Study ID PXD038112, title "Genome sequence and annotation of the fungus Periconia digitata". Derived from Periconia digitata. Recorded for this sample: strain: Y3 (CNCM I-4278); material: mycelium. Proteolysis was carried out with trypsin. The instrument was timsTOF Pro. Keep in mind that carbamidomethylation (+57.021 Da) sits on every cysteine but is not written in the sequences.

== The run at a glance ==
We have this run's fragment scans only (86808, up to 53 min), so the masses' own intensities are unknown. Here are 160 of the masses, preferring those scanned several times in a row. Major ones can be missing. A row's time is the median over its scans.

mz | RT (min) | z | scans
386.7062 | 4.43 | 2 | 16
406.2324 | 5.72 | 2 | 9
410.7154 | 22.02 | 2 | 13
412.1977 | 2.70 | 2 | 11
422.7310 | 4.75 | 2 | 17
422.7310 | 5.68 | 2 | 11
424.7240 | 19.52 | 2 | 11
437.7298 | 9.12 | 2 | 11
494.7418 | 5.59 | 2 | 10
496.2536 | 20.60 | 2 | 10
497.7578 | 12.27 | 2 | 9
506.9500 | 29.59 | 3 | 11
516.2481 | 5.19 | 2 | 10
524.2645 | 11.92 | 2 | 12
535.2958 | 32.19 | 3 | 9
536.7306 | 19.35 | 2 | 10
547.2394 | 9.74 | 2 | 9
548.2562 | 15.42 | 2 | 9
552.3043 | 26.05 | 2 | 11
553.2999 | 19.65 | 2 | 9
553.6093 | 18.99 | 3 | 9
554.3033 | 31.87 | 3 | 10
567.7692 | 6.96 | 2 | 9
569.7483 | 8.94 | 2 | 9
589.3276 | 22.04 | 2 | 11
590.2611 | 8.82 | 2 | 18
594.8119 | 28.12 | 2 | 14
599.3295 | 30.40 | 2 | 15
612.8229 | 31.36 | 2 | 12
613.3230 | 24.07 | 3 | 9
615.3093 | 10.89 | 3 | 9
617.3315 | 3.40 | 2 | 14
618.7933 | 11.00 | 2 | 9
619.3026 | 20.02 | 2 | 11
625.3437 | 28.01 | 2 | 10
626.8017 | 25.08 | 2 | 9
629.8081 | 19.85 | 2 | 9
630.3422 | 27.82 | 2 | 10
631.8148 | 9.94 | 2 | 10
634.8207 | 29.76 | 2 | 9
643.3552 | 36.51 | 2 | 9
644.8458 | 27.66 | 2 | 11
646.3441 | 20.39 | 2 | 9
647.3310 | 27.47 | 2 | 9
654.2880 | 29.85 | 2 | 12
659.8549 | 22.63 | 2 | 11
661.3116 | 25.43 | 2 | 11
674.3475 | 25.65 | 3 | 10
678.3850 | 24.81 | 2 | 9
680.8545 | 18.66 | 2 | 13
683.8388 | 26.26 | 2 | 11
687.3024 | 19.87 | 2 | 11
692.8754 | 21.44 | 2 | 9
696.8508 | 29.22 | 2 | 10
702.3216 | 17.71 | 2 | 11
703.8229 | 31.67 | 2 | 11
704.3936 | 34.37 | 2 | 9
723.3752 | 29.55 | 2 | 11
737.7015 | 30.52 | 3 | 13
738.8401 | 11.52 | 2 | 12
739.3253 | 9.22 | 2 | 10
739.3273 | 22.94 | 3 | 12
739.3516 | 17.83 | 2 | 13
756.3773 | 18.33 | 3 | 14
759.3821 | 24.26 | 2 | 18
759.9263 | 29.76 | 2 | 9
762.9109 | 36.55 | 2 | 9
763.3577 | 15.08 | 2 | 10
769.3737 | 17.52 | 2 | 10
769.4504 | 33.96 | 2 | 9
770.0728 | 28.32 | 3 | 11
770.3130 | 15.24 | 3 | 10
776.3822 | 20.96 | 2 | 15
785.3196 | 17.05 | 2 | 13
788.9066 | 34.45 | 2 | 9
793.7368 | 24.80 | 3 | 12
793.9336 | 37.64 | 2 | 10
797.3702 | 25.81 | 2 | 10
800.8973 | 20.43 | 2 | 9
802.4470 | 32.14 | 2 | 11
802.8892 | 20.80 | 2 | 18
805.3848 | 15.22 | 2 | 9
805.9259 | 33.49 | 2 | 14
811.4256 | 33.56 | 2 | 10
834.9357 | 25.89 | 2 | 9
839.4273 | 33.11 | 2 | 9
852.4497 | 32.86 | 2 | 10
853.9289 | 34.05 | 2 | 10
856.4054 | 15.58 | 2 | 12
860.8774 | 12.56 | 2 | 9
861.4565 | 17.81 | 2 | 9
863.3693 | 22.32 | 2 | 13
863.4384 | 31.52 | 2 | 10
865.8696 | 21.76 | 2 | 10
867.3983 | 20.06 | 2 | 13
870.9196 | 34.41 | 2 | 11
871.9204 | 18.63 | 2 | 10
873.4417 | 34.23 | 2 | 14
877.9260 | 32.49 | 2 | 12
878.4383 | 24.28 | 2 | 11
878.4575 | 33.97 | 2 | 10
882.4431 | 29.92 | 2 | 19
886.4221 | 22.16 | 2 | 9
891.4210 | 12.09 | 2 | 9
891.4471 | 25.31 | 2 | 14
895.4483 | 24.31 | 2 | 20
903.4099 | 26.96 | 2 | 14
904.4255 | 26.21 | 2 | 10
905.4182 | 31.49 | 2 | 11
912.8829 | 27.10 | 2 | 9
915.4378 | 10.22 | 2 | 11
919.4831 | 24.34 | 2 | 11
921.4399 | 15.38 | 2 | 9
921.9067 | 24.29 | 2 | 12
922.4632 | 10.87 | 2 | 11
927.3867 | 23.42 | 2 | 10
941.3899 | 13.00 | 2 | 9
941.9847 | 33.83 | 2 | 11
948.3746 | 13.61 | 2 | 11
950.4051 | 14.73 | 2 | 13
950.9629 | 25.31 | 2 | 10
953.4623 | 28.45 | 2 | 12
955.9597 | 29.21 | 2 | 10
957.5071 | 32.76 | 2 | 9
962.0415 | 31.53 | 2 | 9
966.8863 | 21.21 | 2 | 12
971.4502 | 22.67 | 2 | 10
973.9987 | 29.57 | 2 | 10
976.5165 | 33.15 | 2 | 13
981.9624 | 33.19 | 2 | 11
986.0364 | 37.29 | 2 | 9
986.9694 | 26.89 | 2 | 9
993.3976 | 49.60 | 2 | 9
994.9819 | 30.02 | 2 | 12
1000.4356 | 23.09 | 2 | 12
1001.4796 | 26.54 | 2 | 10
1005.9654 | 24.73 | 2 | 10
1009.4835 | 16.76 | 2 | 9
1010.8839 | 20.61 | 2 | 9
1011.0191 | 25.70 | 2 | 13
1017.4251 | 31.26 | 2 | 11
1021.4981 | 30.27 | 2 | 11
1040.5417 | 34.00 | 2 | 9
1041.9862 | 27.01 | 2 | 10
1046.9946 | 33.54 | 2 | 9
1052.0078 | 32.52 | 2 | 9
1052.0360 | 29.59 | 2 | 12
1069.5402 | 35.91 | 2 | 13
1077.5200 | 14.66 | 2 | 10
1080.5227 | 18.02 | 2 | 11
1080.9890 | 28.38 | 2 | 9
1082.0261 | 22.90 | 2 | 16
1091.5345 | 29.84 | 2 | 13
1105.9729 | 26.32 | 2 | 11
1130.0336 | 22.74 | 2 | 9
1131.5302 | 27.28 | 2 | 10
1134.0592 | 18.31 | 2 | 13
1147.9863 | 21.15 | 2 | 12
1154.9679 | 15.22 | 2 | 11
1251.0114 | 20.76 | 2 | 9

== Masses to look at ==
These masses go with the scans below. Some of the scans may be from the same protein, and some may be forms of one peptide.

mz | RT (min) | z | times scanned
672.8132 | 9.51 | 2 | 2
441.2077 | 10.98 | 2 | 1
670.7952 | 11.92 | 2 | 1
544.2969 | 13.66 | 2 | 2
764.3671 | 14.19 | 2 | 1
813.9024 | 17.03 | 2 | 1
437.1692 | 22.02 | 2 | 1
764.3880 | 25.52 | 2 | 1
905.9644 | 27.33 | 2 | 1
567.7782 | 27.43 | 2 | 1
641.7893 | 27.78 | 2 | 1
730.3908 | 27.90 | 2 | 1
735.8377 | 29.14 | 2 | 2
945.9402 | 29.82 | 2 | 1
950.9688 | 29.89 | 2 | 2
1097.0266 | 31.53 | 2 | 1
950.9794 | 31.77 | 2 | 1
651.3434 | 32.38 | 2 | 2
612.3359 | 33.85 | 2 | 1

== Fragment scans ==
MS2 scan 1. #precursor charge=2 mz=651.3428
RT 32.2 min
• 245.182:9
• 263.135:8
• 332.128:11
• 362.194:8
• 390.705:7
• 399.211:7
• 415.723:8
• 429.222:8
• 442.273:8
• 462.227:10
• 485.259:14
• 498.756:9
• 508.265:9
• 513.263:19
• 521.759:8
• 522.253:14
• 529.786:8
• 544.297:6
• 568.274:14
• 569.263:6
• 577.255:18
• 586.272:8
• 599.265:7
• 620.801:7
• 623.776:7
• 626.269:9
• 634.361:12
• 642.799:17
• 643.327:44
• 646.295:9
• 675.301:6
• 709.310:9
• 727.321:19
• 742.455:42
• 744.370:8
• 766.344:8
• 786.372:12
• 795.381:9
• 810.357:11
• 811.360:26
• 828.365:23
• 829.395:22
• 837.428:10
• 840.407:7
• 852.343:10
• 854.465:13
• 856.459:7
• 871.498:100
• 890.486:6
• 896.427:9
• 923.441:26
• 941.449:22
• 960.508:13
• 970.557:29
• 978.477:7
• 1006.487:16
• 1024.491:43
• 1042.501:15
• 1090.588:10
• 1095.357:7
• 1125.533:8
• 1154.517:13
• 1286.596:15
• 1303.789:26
Assigned peaks: 871.50 is y(8); 742.46 is y(7); 970.56 is y(9); 854.47 is y(8)-NH3; 332.13 is b(3)
First choice: EAMVENLGALVR [90%]
Protein: SEC7 domain-containing protein (PDIGIT_LOCUS1931, A0A9W4U490)

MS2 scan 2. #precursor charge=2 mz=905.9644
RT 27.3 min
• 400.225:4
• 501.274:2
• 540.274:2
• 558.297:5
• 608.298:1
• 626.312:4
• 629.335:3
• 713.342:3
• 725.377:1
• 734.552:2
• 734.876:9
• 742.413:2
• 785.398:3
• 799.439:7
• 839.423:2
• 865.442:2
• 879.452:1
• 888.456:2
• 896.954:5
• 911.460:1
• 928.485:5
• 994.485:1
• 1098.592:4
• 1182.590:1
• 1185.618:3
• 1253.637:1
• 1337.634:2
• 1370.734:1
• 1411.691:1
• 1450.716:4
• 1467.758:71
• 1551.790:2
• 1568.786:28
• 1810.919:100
Assigned peaks: 1810.92 is precursor; 1467.76 is y(15); 1568.79 is y(16); 799.44 is y(8); 928.49 is y(9); 558.30 is y(5); 896.95 is precursor-H2O^2+; 400.23 is y(3); 1450.72 is y(15)-NH3; 1098.59 is y(11); 626.31 is b(6); 1185.62 is y(12); 629.34 is y(6); 713.34 is b(7); 1551.79 is y(16)-NH3; 742.41 is y(7); 865.44 is b(9)-H2O; 540.27 is internal PGQSGL; 501.27 is y(4); 1411.69 is b(15); 608.30 is b(6)-H2O; 1182.59 is b(12); 725.38 is y(15)-H2O^2+; 994.49 is b(10)-H2O; 1253.64 is b(13); 911.46 is y(9)-NH3
First choice: EITPGQSGLEGLAGTPQR [99%]
Protein: AP complex subunit beta (PDIGIT_LOCUS8365, A0A9W4XRW3)

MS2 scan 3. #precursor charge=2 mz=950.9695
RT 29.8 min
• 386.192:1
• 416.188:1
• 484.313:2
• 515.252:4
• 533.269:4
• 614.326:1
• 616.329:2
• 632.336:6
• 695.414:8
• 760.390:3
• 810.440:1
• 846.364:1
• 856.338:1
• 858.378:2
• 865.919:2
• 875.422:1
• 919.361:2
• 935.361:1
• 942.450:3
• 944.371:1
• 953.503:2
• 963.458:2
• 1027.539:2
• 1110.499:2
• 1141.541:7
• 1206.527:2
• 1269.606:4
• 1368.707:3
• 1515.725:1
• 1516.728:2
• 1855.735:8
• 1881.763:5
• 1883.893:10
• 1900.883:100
Assigned peaks: 695.41 is y(6); 1141.54 is y(10); 632.34 is b(6); 533.27 is b(5); 1269.61 is y(11); 515.25 is b(5)-H2O; 942.45 is precursor-NH3^2+; 760.39 is b(7); 1206.53 is b(11); 865.92 is y(15)^2+; 1516.73 is y(13) M+1; 614.33 is b(6)-H2O; 810.44 is y(7); 875.42 is b(8); 1515.73 is y(13)
First choice: AVNTFVQDSEDPNPLVR [99%]
Protein: AP complex subunit beta (PDIGIT_LOCUS8365, A0A9W4XRW3)

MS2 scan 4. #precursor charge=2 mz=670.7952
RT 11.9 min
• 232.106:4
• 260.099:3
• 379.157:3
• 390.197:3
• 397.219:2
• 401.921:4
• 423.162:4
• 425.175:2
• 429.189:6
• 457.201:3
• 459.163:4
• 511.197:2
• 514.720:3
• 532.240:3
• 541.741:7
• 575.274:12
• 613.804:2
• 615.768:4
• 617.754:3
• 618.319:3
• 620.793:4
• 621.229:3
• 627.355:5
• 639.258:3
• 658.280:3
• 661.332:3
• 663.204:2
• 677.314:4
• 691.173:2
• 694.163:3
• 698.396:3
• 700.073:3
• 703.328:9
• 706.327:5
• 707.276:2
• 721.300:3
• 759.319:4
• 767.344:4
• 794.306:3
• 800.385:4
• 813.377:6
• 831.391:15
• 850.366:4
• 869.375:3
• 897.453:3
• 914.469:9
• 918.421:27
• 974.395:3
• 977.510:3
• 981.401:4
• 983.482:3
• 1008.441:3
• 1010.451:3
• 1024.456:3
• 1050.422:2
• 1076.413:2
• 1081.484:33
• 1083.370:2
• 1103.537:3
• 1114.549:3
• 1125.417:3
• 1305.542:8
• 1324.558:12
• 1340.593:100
Assigned peaks: 1081.48 is y(9); 918.42 is y(8); 831.39 is y(7); 575.27 is y(5); 703.33 is y(6); 813.38 is y(7)-H2O; 423.16 is b(3); 621.23 is b(5)-NH3; 532.24 is y(9)-H2O^2+; 379.16 is internal YSQ
First choice: CVYSQQDVEGR [99%]
Protein: N-acetyltransferase domain-containing protein (PDIGIT_LOCUS9803, A0A9W4UHL8)

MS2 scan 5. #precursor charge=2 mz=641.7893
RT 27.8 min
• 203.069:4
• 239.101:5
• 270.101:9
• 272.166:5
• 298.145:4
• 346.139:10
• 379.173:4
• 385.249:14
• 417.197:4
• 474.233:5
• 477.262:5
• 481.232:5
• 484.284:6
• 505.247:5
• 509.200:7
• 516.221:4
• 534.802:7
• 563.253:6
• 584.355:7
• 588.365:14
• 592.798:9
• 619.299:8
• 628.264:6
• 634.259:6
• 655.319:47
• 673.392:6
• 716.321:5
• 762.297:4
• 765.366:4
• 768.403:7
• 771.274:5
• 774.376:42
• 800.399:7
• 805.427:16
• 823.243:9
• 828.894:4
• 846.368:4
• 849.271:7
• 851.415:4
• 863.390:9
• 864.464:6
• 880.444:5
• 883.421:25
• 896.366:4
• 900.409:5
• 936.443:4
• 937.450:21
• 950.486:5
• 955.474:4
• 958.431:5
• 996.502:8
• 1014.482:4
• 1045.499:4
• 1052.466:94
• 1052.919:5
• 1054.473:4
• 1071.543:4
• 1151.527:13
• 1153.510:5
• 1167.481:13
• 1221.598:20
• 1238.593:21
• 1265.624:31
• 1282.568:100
Assigned peaks: 1282.57 is precursor; 1052.47 is y(8); 774.38 is y(6); 937.45 is y(7); 385.25 is y(3); 1151.53 is y(9); 346.14 is b(3); 509.20 is b(4); 379.17 is y(6)-NH3^2+
First choice: MVDYMEEPLR [99%]
Protein: AP complex subunit beta (PDIGIT_LOCUS8365, A0A9W4XRW3)

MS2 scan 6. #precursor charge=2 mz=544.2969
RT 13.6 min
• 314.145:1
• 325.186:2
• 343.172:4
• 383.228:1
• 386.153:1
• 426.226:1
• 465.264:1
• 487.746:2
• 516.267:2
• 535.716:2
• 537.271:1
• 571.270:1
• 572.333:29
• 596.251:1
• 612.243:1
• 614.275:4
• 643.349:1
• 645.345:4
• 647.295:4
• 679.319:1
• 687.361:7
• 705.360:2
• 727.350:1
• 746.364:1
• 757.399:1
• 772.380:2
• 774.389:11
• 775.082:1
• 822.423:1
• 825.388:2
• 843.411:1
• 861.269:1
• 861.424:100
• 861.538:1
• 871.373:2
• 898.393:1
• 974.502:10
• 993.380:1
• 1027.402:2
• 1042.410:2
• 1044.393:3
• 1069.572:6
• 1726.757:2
Assigned peaks: 861.42 is y(8); 572.33 is y(5); 774.39 is y(7); 974.50 is y(9); 687.36 is y(6); 516.27 is b(5); 325.19 is internal PQV; 822.42 is b(8)-H2O; 843.41 is y(8)-H2O; 383.23 is b(4)-H2O
First choice: LLSSDPQVTK [99%]
Protein: AP complex subunit beta (PDIGIT_LOCUS8365, A0A9W4XRW3)

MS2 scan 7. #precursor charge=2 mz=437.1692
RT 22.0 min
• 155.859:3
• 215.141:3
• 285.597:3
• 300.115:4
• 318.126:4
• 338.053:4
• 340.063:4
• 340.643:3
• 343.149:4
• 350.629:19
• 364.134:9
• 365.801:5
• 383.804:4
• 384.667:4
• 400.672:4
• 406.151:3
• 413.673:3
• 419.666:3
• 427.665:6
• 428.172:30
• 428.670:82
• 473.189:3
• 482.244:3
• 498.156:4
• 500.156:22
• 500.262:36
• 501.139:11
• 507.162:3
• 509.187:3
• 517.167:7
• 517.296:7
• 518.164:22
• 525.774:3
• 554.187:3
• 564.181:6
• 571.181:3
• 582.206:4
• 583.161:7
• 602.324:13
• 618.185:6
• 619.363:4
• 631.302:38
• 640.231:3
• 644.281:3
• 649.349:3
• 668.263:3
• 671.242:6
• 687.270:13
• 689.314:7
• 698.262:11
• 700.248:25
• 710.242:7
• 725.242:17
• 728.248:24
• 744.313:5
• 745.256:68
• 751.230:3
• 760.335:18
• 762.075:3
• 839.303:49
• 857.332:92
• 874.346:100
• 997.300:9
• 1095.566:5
Assigned peaks: -
First choice: none found

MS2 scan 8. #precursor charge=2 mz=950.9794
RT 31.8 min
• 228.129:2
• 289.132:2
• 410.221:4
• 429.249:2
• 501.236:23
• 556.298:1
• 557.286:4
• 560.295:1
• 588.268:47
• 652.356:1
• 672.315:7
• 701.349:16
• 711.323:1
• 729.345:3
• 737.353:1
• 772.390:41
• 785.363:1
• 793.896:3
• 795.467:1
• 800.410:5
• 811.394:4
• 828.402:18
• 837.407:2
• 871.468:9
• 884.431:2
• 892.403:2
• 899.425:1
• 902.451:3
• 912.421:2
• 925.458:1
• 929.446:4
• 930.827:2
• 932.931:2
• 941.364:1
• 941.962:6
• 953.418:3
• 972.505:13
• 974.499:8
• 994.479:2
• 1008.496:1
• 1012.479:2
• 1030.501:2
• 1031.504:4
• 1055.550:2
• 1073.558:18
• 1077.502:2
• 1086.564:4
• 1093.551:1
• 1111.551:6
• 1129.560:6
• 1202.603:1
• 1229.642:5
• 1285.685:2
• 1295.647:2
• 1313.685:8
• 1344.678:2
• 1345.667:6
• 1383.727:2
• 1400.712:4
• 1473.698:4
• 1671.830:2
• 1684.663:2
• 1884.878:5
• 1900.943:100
Assigned peaks: 1900.94 is precursor; 588.27 is y(5); 772.39 is y(7); 501.24 is y(4); 828.40 is b(8); 1073.56 is y(10); 701.35 is y(6); 972.51 is y(9); 871.47 is y(8); 1313.69 is b(13); 672.32 is b(6); 1111.55 is b(11)-H2O; 941.96 is precursor-H2O^2+; 1129.56 is b(11); 1229.64 is y(12); 800.41 is a(8); 929.45 is b(9); 1473.70 is y(14); 1400.71 is b(14); 557.29 is b(5); 793.90 is y(15)^2+; 729.35 is b(7); 228.13 is b(2); 837.41 is y(16)^2+; 1295.65 is b(13)-H2O; 1344.68 is y(13); 1055.55 is y(10)-H2O; 1012.48 is b(10)-H2O; 1285.69 is a(13); 912.42 is b(9)-NH3; 1030.50 is b(10); 711.32 is b(7)-H2O; 737.35 is y(14)^2+
First choice: NLSIEDGVTTVAISPDNR [99%]
Protein: Transcriptional repressor Tup1 N-terminal domain-containing protein (PDIGIT_LOCUS6484, A0A9W4UEJ3)

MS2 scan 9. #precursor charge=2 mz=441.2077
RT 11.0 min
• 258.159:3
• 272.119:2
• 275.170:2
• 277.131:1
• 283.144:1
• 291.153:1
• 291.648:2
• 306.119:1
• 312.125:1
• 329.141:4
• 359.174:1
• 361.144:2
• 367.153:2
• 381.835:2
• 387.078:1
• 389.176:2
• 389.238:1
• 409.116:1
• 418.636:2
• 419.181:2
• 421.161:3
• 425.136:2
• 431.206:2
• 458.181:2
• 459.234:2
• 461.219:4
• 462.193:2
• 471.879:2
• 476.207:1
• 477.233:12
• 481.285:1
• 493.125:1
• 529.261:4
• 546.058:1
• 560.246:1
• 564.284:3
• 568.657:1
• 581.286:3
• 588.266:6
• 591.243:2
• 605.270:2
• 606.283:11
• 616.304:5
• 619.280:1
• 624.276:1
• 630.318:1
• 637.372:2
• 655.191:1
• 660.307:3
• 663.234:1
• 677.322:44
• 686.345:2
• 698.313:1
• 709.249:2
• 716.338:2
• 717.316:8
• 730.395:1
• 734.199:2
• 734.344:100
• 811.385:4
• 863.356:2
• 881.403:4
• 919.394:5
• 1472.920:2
Assigned peaks: 734.34 is y(7); 677.32 is y(6); 606.28 is y(5); 717.32 is y(7)-NH3; 588.27 is y(5)-H2O; 329.14 is internal GAEA; 660.31 is y(6)-NH3; 389.18 is y(3)-NH3; 272.12 is internal AEA; 716.34 is y(7)-H2O; 275.17 is y(2); 459.23 is y(4)-H2O; 476.21 is b(5)
First choice: FGAEAMQK [90%]
Protein: AP complex subunit beta (PDIGIT_LOCUS8365, A0A9W4XRW3)

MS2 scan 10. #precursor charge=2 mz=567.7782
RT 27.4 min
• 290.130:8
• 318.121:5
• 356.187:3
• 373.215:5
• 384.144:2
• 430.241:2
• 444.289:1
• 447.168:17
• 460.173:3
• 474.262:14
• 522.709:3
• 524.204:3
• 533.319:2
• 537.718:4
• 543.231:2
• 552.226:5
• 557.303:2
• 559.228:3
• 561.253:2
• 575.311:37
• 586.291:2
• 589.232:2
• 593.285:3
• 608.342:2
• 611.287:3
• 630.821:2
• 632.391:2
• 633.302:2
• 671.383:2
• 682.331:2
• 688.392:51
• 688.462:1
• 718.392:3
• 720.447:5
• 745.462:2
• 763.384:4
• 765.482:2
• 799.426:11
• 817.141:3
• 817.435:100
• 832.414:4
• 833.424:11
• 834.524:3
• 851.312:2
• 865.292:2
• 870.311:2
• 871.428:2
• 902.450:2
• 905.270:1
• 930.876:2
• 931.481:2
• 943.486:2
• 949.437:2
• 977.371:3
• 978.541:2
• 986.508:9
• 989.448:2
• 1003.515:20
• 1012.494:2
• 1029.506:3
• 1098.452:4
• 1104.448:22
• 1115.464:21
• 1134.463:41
Assigned peaks: 817.44 is y(7); 688.39 is y(6); 575.31 is y(5); 1003.52 is y(8); 447.17 is b(3); 474.26 is y(4); 799.43 is y(7)-H2O; 290.13 is a(2); 318.12 is b(2); 373.22 is y(3); 356.19 is y(3)-NH3; 557.30 is y(5)-H2O
First choice: MWELTTPTR [99%]
Protein: Transcriptional repressor Tup1 N-terminal domain-containing protein (PDIGIT_LOCUS6484, A0A9W4UEJ3)

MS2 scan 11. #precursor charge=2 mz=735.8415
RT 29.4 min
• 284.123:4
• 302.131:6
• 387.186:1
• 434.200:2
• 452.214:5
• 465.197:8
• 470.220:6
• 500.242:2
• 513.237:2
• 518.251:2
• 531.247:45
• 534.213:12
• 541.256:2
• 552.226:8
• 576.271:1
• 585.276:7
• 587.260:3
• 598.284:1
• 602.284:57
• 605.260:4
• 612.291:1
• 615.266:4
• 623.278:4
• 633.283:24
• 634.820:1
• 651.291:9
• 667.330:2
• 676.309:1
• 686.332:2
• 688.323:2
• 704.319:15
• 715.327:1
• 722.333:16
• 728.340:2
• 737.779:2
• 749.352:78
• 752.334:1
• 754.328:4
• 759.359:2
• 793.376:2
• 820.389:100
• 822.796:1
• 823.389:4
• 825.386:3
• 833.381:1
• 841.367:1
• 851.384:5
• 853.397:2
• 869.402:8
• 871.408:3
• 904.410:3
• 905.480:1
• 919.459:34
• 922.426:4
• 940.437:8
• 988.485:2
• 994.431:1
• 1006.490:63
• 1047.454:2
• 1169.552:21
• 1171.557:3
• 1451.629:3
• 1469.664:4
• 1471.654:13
Assigned peaks: 820.39 is y(8); 749.35 is y(7); 1006.49 is y(10); 602.28 is y(6); 531.25 is y(5); 919.46 is y(9); 633.28 is b(6)-H2O; 1169.55 is y(11); 722.33 is b(7); 704.32 is b(7)-H2O; 534.21 is b(5)-H2O; 651.29 is b(6); 940.44 is b(9); 465.20 is b(4); 869.40 is b(8); 552.23 is b(5); 585.28 is y(11)^2+; 302.13 is b(3); 851.38 is b(8)-H2O; 922.43 is b(9)-H2O; 284.12 is b(3)-H2O; 434.20 is y(4); 513.24 is y(5)-H2O; 988.49 is y(10)-H2O; 634.82 is y(12)^2+; 576.27 is y(11)-H2O^2+
First choice: DSVYSVAFAPSGDR [99%]
Protein: Transcriptional repressor Tup1 N-terminal domain-containing protein (PDIGIT_LOCUS6484, A0A9W4UEJ3)

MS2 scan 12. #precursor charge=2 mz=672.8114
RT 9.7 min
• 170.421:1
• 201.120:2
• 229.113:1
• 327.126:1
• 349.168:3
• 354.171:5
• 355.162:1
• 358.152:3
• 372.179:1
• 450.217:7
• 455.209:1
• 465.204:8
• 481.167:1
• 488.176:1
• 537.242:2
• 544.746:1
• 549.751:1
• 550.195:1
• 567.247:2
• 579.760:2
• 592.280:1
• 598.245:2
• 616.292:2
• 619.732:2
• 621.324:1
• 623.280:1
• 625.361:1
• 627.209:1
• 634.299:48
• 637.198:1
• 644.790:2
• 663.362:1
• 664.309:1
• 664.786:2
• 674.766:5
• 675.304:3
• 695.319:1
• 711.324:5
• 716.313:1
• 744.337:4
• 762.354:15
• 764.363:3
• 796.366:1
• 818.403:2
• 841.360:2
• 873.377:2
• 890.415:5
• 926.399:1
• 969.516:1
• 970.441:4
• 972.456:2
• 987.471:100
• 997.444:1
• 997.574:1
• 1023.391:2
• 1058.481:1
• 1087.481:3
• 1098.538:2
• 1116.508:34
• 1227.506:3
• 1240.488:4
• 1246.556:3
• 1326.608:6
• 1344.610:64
Assigned peaks: 987.47 is y(9); 1344.61 is precursor; 634.30 is y(6); 1116.51 is y(10); 762.35 is y(7); 450.22 is y(4); 890.42 is y(8); 711.32 is b(6); 970.44 is y(9)-NH3; 744.34 is y(7)-H2O; 349.17 is y(3); 358.15 is b(3); 873.38 is y(8)-NH3; 201.12 is a(2); 537.24 is y(5); 616.29 is y(6)-H2O; 549.75 is y(10)-H2O^2+; 229.11 is b(2); 623.28 is y(11)^2+; 455.21 is b(4); 664.31 is precursor-NH3^2+
First choice: VEEPQQPSTSDK [99%]
Protein: SEC7 domain-containing protein (PDIGIT_LOCUS1931, A0A9W4U490)

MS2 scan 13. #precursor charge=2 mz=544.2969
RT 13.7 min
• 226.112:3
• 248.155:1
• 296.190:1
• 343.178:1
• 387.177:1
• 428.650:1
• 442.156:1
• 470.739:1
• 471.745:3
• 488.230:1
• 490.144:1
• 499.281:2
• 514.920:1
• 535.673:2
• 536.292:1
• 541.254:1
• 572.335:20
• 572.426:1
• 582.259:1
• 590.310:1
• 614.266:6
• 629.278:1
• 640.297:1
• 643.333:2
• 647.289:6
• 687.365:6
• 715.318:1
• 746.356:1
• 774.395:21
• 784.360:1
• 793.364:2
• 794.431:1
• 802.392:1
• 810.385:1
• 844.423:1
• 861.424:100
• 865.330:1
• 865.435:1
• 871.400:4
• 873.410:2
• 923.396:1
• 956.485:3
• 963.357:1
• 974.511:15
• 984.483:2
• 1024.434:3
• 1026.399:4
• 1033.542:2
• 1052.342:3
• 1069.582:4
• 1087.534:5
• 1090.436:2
Same precursor as scan 6 and at about the same time. Shared peaks include that scan's y(5), y(6), y(7), y(8) and y(9).
Assigned peaks: 861.42 is y(8); 774.40 is y(7); 572.34 is y(5); 974.51 is y(9); 687.37 is y(6); 248.16 is y(2); 296.19 is b(3)-H2O
First choice: LLSSDPQVTK [99%]
Protein: AP complex subunit beta (PDIGIT_LOCUS8365, A0A9W4XRW3)

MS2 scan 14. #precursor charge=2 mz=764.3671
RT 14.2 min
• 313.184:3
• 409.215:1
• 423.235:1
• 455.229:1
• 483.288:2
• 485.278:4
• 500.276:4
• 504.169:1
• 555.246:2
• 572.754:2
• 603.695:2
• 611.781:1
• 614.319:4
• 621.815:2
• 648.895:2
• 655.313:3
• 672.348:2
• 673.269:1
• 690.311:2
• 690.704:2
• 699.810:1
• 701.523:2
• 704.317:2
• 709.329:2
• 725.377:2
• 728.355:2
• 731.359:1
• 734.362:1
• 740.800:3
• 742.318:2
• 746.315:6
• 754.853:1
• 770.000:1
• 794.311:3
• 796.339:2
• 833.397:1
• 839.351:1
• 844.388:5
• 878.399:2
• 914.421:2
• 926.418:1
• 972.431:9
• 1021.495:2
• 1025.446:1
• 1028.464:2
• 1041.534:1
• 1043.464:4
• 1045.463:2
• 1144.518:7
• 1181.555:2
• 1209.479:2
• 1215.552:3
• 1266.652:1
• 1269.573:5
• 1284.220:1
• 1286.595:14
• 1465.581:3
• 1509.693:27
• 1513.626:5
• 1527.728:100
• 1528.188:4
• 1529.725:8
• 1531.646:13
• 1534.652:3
Assigned peaks: 1527.73 is precursor; 1286.60 is y(12); 972.43 is y(8); 1144.52 is y(10); 1269.57 is y(12)-NH3; 1043.46 is y(9); 614.32 is y(5); 485.28 is b(5); 500.28 is y(4); 1215.55 is y(11); 313.18 is b(3); 1028.46 is b(10); 914.42 is b(9); 572.75 is y(10)^2+; 1025.45 is y(9)-H2O
First choice: LQAATAENDNPDIR [99%]
Protein: AP complex subunit beta (PDIGIT_LOCUS8365, A0A9W4XRW3)

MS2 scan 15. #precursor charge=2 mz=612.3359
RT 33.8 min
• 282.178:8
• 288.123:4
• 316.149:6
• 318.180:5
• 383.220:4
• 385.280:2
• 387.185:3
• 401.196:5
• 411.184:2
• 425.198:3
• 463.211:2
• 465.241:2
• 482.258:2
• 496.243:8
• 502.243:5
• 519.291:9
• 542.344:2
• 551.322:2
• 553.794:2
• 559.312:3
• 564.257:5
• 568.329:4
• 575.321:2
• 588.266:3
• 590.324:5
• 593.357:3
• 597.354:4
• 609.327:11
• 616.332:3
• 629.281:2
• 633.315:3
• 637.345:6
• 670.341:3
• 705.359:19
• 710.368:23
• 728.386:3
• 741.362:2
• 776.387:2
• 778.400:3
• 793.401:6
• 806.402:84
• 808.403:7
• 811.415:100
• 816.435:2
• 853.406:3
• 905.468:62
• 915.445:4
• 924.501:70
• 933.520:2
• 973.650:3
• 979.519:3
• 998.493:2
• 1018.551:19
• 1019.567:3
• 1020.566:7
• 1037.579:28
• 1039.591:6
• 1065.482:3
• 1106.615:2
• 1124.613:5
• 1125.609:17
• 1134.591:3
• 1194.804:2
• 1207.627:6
Assigned peaks: 811.42 is y(7); 924.50 is y(8); 1037.58 is y(9); 710.37 is y(6); 609.33 is y(5); 519.29 is y(9)^2+; 496.24 is y(4); 282.18 is b(3)-H2O; 1020.57 is y(9)-NH3; 793.40 is y(7)-H2O; 1124.61 is y(10); 597.35 is b(6)-H2O; 425.20 is y(3); 1019.57 is y(9)-H2O; 1106.62 is y(10)-H2O
First choice: VSILTTLADYK [90%]
Protein: AP complex subunit beta (PDIGIT_LOCUS8365, A0A9W4XRW3)
Apparently also in the isolation window: GFIVTDAIMAGK, charge 2, m/z 611.82; its peaks: 318.18 is b(3); 705.36 is y(7); 806.40 is y(8); 905.47 is y(9); 1018.55 is y(10)

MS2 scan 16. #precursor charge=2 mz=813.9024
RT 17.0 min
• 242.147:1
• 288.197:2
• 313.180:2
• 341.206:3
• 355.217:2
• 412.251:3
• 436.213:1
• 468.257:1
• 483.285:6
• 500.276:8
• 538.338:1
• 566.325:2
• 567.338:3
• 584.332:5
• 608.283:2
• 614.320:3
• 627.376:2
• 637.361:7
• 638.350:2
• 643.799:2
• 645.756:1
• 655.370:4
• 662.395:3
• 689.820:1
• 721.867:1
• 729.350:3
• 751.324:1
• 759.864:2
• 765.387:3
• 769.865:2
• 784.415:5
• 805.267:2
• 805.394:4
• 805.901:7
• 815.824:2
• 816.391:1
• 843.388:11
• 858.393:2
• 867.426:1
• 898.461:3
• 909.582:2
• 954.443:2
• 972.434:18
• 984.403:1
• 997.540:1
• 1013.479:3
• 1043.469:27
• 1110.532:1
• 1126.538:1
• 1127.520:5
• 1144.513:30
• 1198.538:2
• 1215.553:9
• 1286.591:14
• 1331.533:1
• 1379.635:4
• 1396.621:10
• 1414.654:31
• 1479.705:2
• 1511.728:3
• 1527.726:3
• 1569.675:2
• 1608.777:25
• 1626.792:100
Compared with scan 14, this peptide measures about 99.07 Da heavier. The peaks in common include scan 14's y(4), y(5), y(8), y(9), y(10), y(11) and y(12). Shifted by that mass: scan 14's b(3) to 412.25 (b(4) here), b(9) to 1013.48 (b(10) here), b(10) to 1127.52 (b(11) here).
Assigned peaks: 1626.79 is precursor; 1414.65 is y(13); 1144.51 is y(10); 1043.47 is y(9); 972.43 is y(8); 1286.59 is y(12); 843.39 is y(7); 1396.62 is y(13)-H2O; 1215.55 is y(11); 500.28 is y(4); 637.36 is b(7)-H2O; 805.90 is precursor-NH3^2+ M+1; 483.29 is b(5); 784.42 is b(8); 584.33 is b(6); 1127.52 is b(11); 655.37 is b(7); 805.39 is precursor-NH3^2+; 1013.48 is b(10); 729.35 is y(6); 412.25 is b(4); 1527.73 is y(14); 614.32 is y(5); 898.46 is b(9); 638.35 is b(7)-NH3; 288.20 is y(2); 643.80 is y(12)^2+; 1198.54 is y(11)-NH3; 566.33 is b(6)-H2O; 608.28 is y(11)^2+; 627.38 is a(7); 242.15 is internal LQ
First choice: VLQAATAENDNPDIR [99%]
Protein: AP complex subunit beta (PDIGIT_LOCUS8365, A0A9W4XRW3)

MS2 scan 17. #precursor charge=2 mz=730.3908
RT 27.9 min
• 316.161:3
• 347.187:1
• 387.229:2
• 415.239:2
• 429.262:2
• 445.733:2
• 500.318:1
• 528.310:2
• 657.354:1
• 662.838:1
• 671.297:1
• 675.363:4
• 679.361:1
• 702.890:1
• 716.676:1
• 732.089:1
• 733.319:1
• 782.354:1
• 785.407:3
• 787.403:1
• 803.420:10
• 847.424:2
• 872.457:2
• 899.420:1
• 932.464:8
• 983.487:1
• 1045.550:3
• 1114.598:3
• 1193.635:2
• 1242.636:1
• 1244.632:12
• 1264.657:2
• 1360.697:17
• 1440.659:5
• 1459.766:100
Assigned peaks: 1459.77 is precursor; 1360.70 is y(12); 803.42 is y(7); 932.46 is y(8); 675.36 is y(6); 1045.55 is y(9); 785.41 is b(7); 316.16 is internal PAF; 528.31 is b(5); 872.46 is b(8); 415.24 is b(4); 983.49 is b(9)-NH3; 1242.64 is b(11); 500.32 is a(5); 657.35 is b(6); 347.19 is y(3)
First choice: VPAFIEQSQLEAK [99%]
Protein: SEC7 domain-containing protein (PDIGIT_LOCUS1931, A0A9W4U490)

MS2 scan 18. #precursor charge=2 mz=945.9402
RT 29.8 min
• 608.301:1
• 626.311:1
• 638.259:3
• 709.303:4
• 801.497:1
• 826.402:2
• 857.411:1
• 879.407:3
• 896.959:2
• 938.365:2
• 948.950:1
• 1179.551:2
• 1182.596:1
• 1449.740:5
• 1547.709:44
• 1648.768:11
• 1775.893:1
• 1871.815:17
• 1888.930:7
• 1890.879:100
Compared with scan 2, this peptide measures about 79.95 Da heavier. Shared peaks include that scan's b(6) and b(12). Shifted by that mass: that scan's y(5) to 638.26, y(6) to 709.30, y(8) to 879.41, y(15) to 1547.71, y(16) to 1648.77.
Assigned peaks: 1890.88 is precursor; 1547.71 is y(15); 1648.77 is y(16); 1449.74 is y(15)-H3PO4; 709.30 is y(6); 638.26 is y(5); 879.41 is y(8); 896.96 is precursor-H3PO4^2+; 626.31 is b(6); 608.30 is b(6)-H2O; 1182.60 is b(12)
First choice: EITPGQSGLEGLAGT[Phospho]PQR [85%]
Protein: AP complex subunit beta (PDIGIT_LOCUS8365, A0A9W4XRW3)

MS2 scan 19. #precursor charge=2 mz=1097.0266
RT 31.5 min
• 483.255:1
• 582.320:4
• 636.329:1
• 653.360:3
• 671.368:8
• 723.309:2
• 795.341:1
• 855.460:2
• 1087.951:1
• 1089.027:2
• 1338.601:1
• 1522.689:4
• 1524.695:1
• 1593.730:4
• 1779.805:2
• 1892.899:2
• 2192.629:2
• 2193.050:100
Assigned peaks: 2193.05 is precursor; 671.37 is b(7); 582.32 is b(6)-H2O; 1593.73 is y(17); 1522.69 is y(16); 653.36 is b(7)-H2O; 1892.90 is y(20); 855.46 is b(9); 723.31 is y(7); 1779.81 is y(19); 1338.60 is y(14); 483.26 is b(5)-H2O
First choice: NSVISVAPSPSGGVFATGSGDMR [90%]
Protein: Transcriptional repressor Tup1 N-terminal domain-containing protein (PDIGIT_LOCUS6484, A0A9W4UEJ3)

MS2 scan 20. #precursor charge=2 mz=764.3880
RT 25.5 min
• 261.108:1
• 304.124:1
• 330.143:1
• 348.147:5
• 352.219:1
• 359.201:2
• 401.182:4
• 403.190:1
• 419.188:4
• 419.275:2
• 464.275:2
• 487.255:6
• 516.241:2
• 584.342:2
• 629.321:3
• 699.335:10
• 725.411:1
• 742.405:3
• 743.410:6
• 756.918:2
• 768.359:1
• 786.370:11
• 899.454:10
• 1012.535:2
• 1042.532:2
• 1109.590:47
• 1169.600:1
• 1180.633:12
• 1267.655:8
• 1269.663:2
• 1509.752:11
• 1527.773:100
Assigned peaks: -
First choice: no peptide assigned

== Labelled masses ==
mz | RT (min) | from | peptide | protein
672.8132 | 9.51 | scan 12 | VEEPQQPSTSDK | SEC7 domain-containing protein (A0A9W4U490)
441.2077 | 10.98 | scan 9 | FGAEAMQK | AP complex subunit beta (A0A9W4XRW3)
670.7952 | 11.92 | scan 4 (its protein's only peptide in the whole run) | CVYSQQDVEGR | N-acetyltransferase domain-containing protein (A0A9W4UHL8) (rests on one peptide)
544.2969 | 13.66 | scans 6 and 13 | LLSSDPQVTK | AP complex subunit beta (A0A9W4XRW3)
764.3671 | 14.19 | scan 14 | LQAATAENDNPDIR | AP complex subunit beta (A0A9W4XRW3)
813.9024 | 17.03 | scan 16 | VLQAATAENDNPDIR | AP complex subunit beta (A0A9W4XRW3)
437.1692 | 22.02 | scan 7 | unlabelled | -
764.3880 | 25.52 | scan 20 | unlabelled | -
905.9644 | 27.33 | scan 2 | EITPGQSGLEGLAGTPQR | AP complex subunit beta (A0A9W4XRW3)
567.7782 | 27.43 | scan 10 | MWELTTPTR | Transcriptional repressor Tup1 N-terminal domain-containing protein (A0A9W4UEJ3)
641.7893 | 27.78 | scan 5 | MVDYMEEPLR | AP complex subunit beta (A0A9W4XRW3)
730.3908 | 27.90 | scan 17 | VPAFIEQSQLEAK | SEC7 domain-containing protein (A0A9W4U490)
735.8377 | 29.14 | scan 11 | DSVYSVAFAPSGDR | Transcriptional repressor Tup1 N-terminal domain-containing protein (A0A9W4UEJ3)
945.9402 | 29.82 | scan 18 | EITPGQSGLEGLAGT[Phospho]PQR | AP complex subunit beta (A0A9W4XRW3)
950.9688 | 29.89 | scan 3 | AVNTFVQDSEDPNPLVR | AP complex subunit beta (A0A9W4XRW3)
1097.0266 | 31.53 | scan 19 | NSVISVAPSPSGGVFATGSGDMR | Transcriptional repressor Tup1 N-terminal domain-containing protein (A0A9W4UEJ3)
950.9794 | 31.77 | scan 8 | NLSIEDGVTTVAISPDNR | Transcriptional repressor Tup1 N-terminal domain-containing protein (A0A9W4UEJ3)
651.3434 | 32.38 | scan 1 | EAMVENLGALVR | SEC7 domain-containing protein (A0A9W4U490)
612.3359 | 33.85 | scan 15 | VSILTTLADYK | AP complex subunit beta (A0A9W4XRW3)

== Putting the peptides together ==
- Scans 1, 12 and 17: 3 peptides of SEC7 domain-containing protein (PDIGIT_LOCUS1931, A0A9W4U490). These scans cover residues 314-325, 534-545 and 1341-1353 of its 1580 residues.
- Scans 2, 3, 5, 6, 9, 13, 14, 15, 16 and 18: 8 peptides of AP complex subunit beta (PDIGIT_LOCUS8365, A0A9W4XRW3). These scans cover residues 90-106, 121-130, 223-233, 506-520, 529-538, 587-594 and 647-664 of its 744 residues.
- Scans 8, 10, 11 and 19: 4 peptides of Transcriptional repressor Tup1 N-terminal domain-containing protein (PDIGIT_LOCUS6484, A0A9W4UEJ3). These scans cover residues 415-432, 465-478, 490-498 and 560-582 of its 594 residues.